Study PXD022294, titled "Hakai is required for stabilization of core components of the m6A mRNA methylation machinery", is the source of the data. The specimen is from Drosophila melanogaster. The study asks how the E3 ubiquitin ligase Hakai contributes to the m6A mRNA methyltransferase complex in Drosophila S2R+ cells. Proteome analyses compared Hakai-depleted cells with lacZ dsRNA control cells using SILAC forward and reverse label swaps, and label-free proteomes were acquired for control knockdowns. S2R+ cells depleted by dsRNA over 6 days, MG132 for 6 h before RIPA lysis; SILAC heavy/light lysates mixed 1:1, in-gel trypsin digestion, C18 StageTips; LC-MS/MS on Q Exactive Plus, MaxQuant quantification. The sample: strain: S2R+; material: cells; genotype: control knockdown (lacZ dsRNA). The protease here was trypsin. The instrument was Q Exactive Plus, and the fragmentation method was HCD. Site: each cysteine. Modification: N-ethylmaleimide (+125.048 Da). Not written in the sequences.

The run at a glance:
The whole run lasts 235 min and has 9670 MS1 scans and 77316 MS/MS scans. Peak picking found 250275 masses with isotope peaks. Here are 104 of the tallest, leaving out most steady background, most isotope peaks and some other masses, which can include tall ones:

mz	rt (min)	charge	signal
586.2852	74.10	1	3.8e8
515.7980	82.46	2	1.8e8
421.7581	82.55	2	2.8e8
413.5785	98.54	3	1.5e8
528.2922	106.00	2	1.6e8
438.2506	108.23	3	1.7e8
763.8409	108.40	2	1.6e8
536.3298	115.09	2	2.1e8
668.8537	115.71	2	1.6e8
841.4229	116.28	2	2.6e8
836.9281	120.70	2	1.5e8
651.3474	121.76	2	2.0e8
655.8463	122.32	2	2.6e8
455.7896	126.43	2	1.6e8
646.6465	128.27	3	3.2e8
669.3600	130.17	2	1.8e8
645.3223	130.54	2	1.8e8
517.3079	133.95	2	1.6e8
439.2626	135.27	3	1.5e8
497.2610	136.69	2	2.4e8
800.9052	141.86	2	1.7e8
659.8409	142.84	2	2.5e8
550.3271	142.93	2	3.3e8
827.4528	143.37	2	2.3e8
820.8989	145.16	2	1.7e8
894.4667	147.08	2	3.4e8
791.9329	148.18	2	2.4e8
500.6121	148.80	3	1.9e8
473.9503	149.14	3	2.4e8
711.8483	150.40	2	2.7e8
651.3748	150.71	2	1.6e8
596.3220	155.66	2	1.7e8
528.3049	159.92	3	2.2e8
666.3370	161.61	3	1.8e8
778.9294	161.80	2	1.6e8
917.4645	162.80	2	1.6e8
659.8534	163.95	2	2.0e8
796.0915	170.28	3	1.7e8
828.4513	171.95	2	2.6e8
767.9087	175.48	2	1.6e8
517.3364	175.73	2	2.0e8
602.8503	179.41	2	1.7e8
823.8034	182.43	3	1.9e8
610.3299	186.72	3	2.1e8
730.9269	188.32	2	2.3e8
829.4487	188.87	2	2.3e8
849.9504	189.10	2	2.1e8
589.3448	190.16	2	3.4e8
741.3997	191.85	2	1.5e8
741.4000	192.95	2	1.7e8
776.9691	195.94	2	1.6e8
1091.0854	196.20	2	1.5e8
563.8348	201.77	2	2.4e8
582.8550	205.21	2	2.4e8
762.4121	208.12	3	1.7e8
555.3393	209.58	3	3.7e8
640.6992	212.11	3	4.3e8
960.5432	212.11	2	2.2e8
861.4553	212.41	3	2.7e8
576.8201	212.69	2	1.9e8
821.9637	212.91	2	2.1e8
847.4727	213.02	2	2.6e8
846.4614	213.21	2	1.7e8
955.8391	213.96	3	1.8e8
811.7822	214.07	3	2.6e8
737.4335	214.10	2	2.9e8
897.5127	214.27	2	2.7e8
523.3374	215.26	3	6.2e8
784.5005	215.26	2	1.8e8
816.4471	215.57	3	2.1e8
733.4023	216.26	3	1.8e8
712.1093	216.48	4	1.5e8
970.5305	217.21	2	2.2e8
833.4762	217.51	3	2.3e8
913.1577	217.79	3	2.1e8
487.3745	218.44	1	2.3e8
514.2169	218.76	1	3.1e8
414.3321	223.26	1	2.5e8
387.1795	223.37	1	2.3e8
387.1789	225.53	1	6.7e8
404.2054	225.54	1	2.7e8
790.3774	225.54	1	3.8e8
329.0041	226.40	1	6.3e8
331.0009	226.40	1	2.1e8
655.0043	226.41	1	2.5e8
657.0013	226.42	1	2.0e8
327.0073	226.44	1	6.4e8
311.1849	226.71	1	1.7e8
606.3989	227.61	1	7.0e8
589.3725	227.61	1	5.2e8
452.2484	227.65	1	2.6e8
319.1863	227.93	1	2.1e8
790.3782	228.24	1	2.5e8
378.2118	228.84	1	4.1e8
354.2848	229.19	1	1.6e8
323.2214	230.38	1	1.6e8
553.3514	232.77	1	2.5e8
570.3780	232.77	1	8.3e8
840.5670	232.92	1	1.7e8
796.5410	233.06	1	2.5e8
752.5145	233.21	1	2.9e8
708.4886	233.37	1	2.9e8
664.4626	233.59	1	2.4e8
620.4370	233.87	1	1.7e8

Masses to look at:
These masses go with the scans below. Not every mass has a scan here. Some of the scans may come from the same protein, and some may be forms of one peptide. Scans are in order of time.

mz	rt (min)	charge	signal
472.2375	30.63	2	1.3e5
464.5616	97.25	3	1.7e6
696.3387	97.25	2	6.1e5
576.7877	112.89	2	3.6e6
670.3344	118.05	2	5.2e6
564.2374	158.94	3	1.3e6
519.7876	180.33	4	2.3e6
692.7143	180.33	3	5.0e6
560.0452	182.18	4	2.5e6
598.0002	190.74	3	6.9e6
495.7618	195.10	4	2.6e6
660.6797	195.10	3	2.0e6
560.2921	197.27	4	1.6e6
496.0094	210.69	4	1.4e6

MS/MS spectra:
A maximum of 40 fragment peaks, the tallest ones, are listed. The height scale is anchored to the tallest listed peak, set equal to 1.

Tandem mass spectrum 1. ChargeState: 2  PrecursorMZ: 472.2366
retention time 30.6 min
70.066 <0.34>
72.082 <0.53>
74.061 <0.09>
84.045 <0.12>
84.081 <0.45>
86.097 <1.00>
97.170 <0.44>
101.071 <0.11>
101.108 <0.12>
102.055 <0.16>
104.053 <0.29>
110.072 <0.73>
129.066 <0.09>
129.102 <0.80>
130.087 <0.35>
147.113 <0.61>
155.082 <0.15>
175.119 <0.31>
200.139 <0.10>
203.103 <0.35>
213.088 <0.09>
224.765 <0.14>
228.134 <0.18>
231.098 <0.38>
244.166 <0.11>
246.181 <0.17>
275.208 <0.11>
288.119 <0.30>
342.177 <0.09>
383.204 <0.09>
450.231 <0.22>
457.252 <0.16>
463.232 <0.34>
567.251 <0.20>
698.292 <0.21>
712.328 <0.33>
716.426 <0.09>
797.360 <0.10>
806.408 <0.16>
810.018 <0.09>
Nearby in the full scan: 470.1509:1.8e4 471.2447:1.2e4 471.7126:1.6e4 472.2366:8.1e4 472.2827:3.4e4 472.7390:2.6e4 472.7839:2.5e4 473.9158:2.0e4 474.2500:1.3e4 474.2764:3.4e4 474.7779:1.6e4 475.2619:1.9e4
Identified fragments: y1+ 147.113, y2+ 246.181, y7+ 806.408, b5+ 567.251, b6+ 698.292, b7+ 797.360, y1-H2O+ 129.102, y1-NH3+ 130.087, parent-H2O++ 463.232, int(NI-CO) 200.139, int(NI) 228.134, Imm-V 72.082, Imm-K-NH3 84.081, Imm-L/I 86.097, Imm-K 101.108, Imm-M 104.053, Imm-H 110.072
Candidate: HSDNIMVK (good, 95%)

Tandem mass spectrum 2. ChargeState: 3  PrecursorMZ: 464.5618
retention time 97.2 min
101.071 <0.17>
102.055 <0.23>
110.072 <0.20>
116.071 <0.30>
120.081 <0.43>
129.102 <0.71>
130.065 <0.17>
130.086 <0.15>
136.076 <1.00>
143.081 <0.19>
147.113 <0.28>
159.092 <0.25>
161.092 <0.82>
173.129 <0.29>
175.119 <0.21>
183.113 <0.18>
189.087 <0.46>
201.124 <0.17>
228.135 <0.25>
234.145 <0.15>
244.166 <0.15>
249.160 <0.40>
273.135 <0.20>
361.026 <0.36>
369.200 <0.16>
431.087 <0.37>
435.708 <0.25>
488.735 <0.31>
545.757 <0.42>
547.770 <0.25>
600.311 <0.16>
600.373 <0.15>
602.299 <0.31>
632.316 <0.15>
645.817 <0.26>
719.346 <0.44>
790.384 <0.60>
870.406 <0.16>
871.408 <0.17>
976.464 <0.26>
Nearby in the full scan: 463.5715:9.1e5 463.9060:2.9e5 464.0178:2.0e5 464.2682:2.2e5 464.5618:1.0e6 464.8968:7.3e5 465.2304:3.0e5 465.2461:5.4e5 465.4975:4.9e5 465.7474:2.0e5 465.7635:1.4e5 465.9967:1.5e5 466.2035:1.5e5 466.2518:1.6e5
Identified fragments: y1+ 147.113, y2+ 234.145, y5+ 632.316, y6+ 719.346, y7+ 790.384, y8+ 976.464, y8++ 488.735, y9++ 545.757, y11++ 645.817, b2+ 189.087, b5+ 602.299, y1-H2O+ 129.102, y1-NH3+ 130.086, a2+ 161.092, int(SL-CO) 173.129, int(SL-H2O) 183.113, int(SL) 201.124, int(LN) 228.135, Imm-H 110.072, Imm-F 120.081, Imm-W 159.092
Candidate: TSLNWASHNFSK (firm, 99%)

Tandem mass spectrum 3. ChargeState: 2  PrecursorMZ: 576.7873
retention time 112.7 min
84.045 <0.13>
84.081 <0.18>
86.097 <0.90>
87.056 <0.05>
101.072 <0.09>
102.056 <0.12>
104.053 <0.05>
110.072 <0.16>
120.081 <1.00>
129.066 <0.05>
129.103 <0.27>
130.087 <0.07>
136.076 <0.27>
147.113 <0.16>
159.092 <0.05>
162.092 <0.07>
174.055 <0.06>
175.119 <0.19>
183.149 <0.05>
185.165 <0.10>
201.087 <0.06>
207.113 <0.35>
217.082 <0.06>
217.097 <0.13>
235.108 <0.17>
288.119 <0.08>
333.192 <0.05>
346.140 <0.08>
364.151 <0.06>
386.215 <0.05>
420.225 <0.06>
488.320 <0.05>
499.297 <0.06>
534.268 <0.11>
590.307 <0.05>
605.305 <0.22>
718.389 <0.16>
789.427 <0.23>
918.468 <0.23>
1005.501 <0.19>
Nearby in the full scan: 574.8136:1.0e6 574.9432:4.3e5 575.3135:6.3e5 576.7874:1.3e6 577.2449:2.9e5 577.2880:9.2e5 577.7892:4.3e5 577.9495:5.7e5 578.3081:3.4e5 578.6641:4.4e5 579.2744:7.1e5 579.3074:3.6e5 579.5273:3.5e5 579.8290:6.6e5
Identified fragments: y1+ 147.113, y2+ 333.192, y3+ 420.225, y4+ 534.268, y5+ 605.305, y6+ 718.389, y7+ 789.427, y8+ 918.468, y9+ 1005.501, b2+ 235.108, b3+ 364.151, y1-H2O+ 129.103, y1-NH3+ 130.087, y7-H2O++ 386.215, b2-H2O+ 217.097, b3-H2O+ 346.140, a2+ 207.113, int(EA) 201.087, int(SE) 217.082, int(SEA) 288.119, Imm-E-H2O 84.045, Imm-K-NH3 84.081, Imm-L/I 86.097, Imm-N 87.056, Imm-E 102.056, Imm-F 120.081, Imm-W 159.092
Candidate: FSEALANSWK (firm, 99%)

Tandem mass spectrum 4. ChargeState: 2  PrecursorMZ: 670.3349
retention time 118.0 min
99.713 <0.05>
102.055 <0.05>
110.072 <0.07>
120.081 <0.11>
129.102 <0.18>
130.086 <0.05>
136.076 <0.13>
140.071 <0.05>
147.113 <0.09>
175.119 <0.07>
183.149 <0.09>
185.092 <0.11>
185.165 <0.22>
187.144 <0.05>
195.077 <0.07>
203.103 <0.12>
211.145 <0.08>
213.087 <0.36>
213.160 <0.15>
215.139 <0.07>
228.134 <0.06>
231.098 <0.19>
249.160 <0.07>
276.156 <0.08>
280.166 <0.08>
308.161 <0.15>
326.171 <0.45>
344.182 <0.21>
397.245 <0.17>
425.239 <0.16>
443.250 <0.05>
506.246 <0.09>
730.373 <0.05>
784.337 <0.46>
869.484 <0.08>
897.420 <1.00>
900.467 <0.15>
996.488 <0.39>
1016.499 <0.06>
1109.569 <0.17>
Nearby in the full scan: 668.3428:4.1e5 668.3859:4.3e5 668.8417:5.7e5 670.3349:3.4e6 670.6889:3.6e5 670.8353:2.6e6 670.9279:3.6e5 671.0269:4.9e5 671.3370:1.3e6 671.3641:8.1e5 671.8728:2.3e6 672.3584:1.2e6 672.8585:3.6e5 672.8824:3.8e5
Identified fragments: y1+ 147.113, y2+ 276.156, y4+ 506.246, y6+ 784.337, y7+ 897.420, y8+ 996.488, y9+ 1109.569, b2+ 231.098, b3+ 344.182, b4+ 443.250, y1-H2O+ 129.102, y1-NH3+ 130.086, b2-H2O+ 213.087, b3-H2O+ 326.171, b4-H2O+ 425.239, a1+ 102.055, a2+ 203.103, int(LV-CO) 185.165, int(TL-CO) 187.144, int(LV) 213.160, int(TL) 215.139, Imm-Y 136.076
Candidate: ETLVLDYTEEK (firm, 99%)

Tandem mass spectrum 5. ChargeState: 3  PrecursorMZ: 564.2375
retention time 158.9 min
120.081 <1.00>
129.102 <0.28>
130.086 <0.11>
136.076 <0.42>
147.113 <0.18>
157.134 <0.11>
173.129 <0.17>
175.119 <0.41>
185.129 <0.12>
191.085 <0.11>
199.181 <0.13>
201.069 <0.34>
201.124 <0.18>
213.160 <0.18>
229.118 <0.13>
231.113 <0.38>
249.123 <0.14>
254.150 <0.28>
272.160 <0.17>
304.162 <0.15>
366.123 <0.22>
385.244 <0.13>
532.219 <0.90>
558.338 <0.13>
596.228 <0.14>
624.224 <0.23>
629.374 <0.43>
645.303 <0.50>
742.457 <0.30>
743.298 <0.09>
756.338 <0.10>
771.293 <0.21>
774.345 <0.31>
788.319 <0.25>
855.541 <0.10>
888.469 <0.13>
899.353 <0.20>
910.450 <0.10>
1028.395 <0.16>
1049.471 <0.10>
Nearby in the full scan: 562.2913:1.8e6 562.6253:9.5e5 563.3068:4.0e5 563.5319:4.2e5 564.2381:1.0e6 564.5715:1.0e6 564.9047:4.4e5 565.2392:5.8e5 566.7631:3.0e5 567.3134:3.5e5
Identified fragments: y1+ 175.119, y2+ 304.162, y3+ 532.219, y4+ 645.303, y5+ 774.345, y7+ 1049.471, y5-H2O+ 756.338, b4-H2O+ 624.224, b5-H2O+ 771.293, b6-H2O+ 899.353, b7-H2O+ 1028.395, a2+ 249.123, int(CH) 366.123, Imm-F 120.081
Candidate: EFCHFQELCER (firm, 99%)

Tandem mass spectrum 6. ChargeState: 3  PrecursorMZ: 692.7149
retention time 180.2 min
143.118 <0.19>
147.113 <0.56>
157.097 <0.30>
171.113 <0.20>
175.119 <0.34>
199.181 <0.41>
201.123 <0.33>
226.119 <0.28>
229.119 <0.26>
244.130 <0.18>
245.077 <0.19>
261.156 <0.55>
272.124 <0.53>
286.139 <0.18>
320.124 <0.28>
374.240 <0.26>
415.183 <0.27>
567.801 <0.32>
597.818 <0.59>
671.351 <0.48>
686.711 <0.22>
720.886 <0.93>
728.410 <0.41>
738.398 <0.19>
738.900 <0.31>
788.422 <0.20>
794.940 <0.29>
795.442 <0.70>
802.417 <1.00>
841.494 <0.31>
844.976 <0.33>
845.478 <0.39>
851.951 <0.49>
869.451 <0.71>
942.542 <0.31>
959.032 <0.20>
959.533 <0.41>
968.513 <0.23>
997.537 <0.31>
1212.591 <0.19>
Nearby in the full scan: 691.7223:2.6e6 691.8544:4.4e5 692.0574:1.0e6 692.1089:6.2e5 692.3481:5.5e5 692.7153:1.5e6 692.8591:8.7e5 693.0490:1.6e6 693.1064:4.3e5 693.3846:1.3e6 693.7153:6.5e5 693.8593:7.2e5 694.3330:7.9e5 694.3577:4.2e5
Identified fragments: y1+ 147.113, y2+ 261.156, y3+ 374.240, y8+ 997.537, y9++ 567.801, b6+ 728.410, b7+ 841.494, b8+ 942.542, b10++ 597.818, b11++ 671.351, b12++ 720.886, b13++ 802.417, b14++ 851.951, y2-NH3+ 244.130, parent-H2O+++ 686.711
Candidate: ERVPFVLTHDFVYVINK (firm, 99%)

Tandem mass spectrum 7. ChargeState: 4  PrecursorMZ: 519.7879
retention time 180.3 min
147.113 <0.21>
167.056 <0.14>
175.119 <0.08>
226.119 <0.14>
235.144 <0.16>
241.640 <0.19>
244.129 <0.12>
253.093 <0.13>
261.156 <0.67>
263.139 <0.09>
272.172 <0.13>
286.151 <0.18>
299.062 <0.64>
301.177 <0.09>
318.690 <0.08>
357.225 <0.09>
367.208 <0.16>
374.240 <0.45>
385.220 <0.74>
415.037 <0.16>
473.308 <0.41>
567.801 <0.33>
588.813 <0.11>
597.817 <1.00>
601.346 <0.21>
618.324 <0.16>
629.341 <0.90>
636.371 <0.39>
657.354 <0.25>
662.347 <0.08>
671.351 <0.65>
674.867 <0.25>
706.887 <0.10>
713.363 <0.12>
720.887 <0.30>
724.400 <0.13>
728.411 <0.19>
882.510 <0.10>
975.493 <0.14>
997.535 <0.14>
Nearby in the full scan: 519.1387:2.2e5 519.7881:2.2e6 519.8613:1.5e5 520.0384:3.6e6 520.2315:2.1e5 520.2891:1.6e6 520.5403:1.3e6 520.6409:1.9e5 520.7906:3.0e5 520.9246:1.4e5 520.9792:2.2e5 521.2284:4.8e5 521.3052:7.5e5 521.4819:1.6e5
Same neutral mass as scan 6, at another charge and at about the same time. Shared peaks include that scan's b10++, b11++, b12++, y1+, y2+, y3+, y8+ and y9++.
Identified fragments: y1+ 147.113, y2+ 261.156, y3+ 374.240, y4+ 473.308, y5+ 636.371, y5++ 318.690, y7+ 882.510, y8+ 997.535, y9++ 567.801, y10++ 618.324, y11++ 674.867, y12++ 724.400, b2+ 286.151, b3+ 385.220, b4++ 241.640, b5+ 629.341, b6+ 728.411, b10++ 597.817, b11++ 671.351, b12++ 720.887, y2-NH3+ 244.129, b3-H2O+ 367.208, b10-H2O++ 588.813, b11-H2O++ 662.347, a3+ 357.225, a5+ 601.346, int(VY-CO) 235.144, int(HD) 253.093, int(VY) 263.139
Candidate: ERVPFVLTHDFVYVINK (firm, 99%)

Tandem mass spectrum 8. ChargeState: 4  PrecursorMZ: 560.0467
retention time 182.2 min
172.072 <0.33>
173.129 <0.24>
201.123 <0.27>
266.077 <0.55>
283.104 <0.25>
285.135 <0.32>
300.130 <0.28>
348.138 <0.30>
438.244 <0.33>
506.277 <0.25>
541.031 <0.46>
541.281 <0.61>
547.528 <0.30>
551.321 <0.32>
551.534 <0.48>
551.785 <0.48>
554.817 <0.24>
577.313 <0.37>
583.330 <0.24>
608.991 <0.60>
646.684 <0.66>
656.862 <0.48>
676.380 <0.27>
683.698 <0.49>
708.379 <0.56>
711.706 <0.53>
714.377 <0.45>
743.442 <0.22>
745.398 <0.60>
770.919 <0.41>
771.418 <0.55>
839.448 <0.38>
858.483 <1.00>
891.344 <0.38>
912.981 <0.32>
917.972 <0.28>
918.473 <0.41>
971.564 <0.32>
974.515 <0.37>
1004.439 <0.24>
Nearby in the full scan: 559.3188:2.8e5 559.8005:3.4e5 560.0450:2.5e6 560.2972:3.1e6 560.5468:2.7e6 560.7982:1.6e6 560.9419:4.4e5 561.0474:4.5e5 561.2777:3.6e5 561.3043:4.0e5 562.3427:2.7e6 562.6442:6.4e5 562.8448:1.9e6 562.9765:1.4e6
Identified fragments: y4+ 551.321, y6+ 745.398, y7+ 858.483, y8+ 971.564, y9++ 554.817, y10++ 583.330, y11++ 656.862, y11+++ 438.244, y12++ 714.377, y13++ 770.919, y14++ 839.448, y15++ 912.981, y15+++ 608.991, y16+++ 646.684, y18+++ 708.379, b2+ 172.072, b3+ 300.130, b3-NH3+ 283.104, int(FH) 285.135, y13++ iso1 771.418
Candidate: NGQLFHIDFGHILGHFKEK (firm, 99%)

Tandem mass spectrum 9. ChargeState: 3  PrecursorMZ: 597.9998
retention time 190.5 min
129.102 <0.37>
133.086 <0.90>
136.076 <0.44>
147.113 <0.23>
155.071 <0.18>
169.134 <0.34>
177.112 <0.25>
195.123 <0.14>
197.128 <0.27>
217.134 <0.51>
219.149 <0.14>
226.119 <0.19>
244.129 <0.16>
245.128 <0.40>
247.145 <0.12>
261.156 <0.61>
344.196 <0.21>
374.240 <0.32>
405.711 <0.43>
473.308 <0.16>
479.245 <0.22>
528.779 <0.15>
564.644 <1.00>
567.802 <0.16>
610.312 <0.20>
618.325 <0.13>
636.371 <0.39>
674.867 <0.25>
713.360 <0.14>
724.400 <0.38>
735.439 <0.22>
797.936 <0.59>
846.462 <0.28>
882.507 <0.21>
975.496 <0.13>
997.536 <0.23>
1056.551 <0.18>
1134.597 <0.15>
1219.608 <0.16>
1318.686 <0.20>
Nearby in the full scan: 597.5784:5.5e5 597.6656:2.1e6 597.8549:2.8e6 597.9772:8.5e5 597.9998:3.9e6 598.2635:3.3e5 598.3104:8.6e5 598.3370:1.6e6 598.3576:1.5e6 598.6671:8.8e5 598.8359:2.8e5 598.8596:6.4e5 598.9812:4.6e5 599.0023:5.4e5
Identified fragments: y1+ 147.113, y2+ 261.156, y3+ 374.240, y4+ 473.308, y5+ 636.371, y6+ 735.439, y7+ 882.507, y8+ 997.536, y9+ 1134.597, y9++ 567.802, y10++ 618.325, y11++ 674.867, y12++ 724.400, y13++ 797.936, y14++ 846.462, y14+++ 564.644, b2+ 197.128, b3+ 344.196, b9+ 1056.551, b9++ 528.779, b11+ 1318.686, y1-H2O+ 129.102, y2-NH3+ 244.129, a2+ 169.134, int(PF-CO) 217.134, int(FV-CO) 219.149, int(PF) 245.128, int(FV) 247.145, Imm-Y 136.076
Candidate: VPFVLTHDFVYVINK with an M+1 precursor (firm, 99%)

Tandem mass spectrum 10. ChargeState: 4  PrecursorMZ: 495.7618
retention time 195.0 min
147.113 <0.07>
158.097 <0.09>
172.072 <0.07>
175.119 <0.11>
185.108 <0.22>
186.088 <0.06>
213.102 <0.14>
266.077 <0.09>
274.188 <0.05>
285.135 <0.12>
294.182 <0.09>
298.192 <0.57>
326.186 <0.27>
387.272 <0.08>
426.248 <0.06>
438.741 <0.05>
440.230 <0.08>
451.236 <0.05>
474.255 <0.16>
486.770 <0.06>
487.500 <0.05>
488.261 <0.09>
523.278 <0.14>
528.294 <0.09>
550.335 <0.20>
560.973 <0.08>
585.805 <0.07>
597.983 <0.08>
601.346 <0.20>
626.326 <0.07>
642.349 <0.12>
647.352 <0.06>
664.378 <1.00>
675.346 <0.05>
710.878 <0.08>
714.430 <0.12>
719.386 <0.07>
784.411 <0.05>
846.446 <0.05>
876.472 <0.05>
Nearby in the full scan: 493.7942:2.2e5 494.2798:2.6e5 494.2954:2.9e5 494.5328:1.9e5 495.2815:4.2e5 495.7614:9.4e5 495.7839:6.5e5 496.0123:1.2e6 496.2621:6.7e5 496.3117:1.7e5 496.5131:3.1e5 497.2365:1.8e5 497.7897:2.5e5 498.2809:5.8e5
Relative to scan 8, the neutral mass is about 257.14 Da lighter. The peaks in common include scan 8's b2+. Moved by the same mass, divided by the ion's charge: scan 8's y4+ to 294.182 (y2+ here), y6+ to 488.261 (y4+ here), y7+ to 601.346 (y5+ here), y8+ to 714.430 (y6+ here), y9++ to 426.248 (y7++ here).
Identified fragments: y1+ 147.113, y2+ 294.182, y4+ 488.261, y5+ 601.346, y6+ 714.430, y7++ 426.248, y9++ 528.294, y10++ 585.805, y11++ 642.349, y12++ 710.878, y12+++ 474.255, y13++ 784.411, y13+++ 523.278, y14+++ 560.973, b2+ 172.072
Candidate: NGQLFHIDFGHILGHFK (firm, 99%)

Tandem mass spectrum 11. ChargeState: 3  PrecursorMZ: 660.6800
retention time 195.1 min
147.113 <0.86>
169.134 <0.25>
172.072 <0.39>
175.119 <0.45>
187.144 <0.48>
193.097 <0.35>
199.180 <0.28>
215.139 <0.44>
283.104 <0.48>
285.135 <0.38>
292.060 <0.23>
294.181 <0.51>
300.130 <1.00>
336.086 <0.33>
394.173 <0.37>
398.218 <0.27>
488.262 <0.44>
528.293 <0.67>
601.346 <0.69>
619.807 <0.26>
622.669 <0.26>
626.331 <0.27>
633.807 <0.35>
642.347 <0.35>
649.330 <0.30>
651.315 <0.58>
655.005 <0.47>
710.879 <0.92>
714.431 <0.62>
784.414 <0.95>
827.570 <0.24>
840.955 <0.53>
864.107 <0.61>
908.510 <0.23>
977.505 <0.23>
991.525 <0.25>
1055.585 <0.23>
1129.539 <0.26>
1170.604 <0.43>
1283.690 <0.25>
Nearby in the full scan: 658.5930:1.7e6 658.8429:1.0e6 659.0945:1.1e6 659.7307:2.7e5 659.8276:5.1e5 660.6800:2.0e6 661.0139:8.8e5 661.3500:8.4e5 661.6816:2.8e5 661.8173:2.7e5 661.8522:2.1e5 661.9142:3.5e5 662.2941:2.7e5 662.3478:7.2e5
Same neutral mass as scan 10, at another charge and at about the same time. The peaks in common include that scan's y2+, y4+, y5+, y6+, y9++, y11++, y12++ and y13++.
Identified fragments: y1+ 147.113, y2+ 294.181, y4+ 488.262, y5+ 601.346, y6+ 714.431, y8+ 908.510, y9+ 1055.585, y9++ 528.293, y10+ 1170.604, y11+ 1283.690, y11++ 642.347, y12++ 710.879, y13++ 784.414, y14++ 840.955, y16+++ 622.669, b2+ 172.072, b3+ 300.130, b10+ 1129.539, b11++ 633.807, b3-NH3+ 283.104, parent-NH3+++ 655.005, int(FH) 285.135, int(LFH) 398.218
Candidate: NGQLFHIDFGHILGHFK (firm, 99%)

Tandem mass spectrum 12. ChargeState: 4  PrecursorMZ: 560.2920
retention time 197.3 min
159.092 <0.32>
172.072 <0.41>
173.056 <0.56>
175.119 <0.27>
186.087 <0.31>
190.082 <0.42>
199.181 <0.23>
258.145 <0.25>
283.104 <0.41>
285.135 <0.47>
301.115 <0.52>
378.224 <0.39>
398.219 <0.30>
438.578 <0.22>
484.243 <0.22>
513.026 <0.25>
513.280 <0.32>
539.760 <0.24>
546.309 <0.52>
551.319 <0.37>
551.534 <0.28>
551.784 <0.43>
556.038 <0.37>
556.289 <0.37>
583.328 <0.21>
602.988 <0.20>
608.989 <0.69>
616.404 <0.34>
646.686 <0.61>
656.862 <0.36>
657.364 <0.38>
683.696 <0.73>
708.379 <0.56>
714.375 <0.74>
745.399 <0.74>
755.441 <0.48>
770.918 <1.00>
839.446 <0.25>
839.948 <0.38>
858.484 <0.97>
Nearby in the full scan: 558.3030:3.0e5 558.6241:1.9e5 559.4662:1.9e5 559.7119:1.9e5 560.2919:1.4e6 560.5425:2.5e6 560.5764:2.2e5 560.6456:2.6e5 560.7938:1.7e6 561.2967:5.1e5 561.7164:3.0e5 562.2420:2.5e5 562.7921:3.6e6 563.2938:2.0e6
Relative to scan 8, this peptide measures about 0.98 Da heavier. The peaks in common include scan 8's y10++, y11++, y12++, y13++, y14++, y15+++, y16+++ and y18+++. Shifted by that mass: scan 8's b2+ to 173.056, b3+ to 301.115.
Identified fragments: y4+ 551.319, y6+ 745.399, y7+ 858.484, y10++ 583.328, y11++ 656.862, y12++ 714.375, y13++ 770.918, y14++ 839.446, y15+++ 608.989, y16+++ 646.686, y18+++ 708.379, b2+ 173.056, b3+ 301.115, y2-H2O+ 258.145, y9-NH3++ 546.309, b3-H2O+ 283.104, parent-NH3++++ 556.038, int(GQ) 186.087, int(FH) 285.135, int(LFH) 398.219, parent-NH3++++ iso1 556.289, y11++ iso1 657.364, y14++ iso1 839.948
Candidate: N[+0.9840]GQLFHIDFGHILGHFKEK (fair, 70%) / NGQ[+0.9840]LFHIDFGHILGHFKEK (speculative, 30%)
The doubt is over which residue is modified.

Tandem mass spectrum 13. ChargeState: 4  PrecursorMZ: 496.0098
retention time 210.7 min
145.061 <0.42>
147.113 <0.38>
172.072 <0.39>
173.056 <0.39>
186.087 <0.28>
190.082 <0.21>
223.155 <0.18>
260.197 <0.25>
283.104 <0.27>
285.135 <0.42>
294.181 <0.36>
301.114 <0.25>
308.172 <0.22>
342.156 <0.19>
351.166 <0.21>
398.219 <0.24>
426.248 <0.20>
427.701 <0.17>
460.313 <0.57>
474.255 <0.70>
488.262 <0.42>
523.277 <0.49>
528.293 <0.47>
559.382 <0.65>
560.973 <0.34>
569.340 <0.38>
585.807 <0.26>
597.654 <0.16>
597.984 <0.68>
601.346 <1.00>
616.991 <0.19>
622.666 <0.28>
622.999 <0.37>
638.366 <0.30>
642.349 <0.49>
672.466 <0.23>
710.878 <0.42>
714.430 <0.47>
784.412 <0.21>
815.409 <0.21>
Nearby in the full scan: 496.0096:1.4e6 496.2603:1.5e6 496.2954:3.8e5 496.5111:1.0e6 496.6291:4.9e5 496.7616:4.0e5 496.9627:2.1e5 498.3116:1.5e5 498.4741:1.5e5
Relative to scan 11, this peptide measures about 0.99 Da heavier. Shared peaks include that scan's y4+, y5+, y6+, y9++, y11++, y12++, y13++ and y16+++. Moved by the same mass: scan 11's b3+ to 301.114.
Identified fragments: y1+ 147.113, y2+ 294.181, y4+ 488.262, y5+ 601.346, y6+ 714.430, y7++ 426.248, y9++ 528.293, y10++ 585.807, y11++ 642.349, y12++ 710.878, y12+++ 474.255, y13++ 784.412, y13+++ 523.277, y14+++ 560.973, y16+++ 622.666, b2+ 173.056, b3+ 301.114, b3-H2O+ 283.104, a2+ 145.061, int(GQ) 186.087, int(FH) 285.135, int(GHI) 308.172, int(FGH) 342.156, int(LFH) 398.219, y16+++ iso1 622.999
Candidate: N[+0.9840]GQLFHIDFGHILGHFK (fair, 70%) / NGQ[+0.9840]LFHIDFGHILGHFK (speculative, 25%)
The doubt is over which residue is modified.

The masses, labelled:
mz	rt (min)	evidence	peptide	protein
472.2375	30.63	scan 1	HSDNIMVK	Pi3K92E
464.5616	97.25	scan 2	TSLNWASHNFSK	Pi3K92E
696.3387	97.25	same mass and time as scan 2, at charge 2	TSLNWASHNFSK	Pi3K92E
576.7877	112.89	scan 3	FSEALANSWK	Pi3K92E
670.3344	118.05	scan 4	ETLVLDYTEEK	Pi3K92E
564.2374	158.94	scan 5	EFCHFQELCER	Pi3K92E
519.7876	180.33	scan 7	ERVPFVLTHDFVYVINK	Pi3K92E
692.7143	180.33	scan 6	ERVPFVLTHDFVYVINK	Pi3K92E
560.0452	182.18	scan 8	NGQLFHIDFGHILGHFKEK	Pi3K92E
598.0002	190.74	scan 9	VPFVLTHDFVYVINK with an M+1 precursor	Pi3K92E
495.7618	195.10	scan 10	NGQLFHIDFGHILGHFK	Pi3K92E
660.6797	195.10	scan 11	NGQLFHIDFGHILGHFK	Pi3K92E
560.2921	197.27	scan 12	N[+0.9840]GQLFHIDFGHILGHFKEK (site uncertain)	Pi3K92E
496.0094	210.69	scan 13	N[+0.9840]GQLFHIDFGHILGHFK (site uncertain)	Pi3K92E

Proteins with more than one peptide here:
- Scans 1, 2, 3, 4, 5, 6, 7, 8, 9, 10, 11, 12 and 13: 9 peptides of phosphatidylinositol 3-kinase (Pi3K92E, H1ZY88). These scans cover residues 938-945, 947-965, 971-987, 996-1006, 1044-1054 and 1063-1084 of its 1088 residues.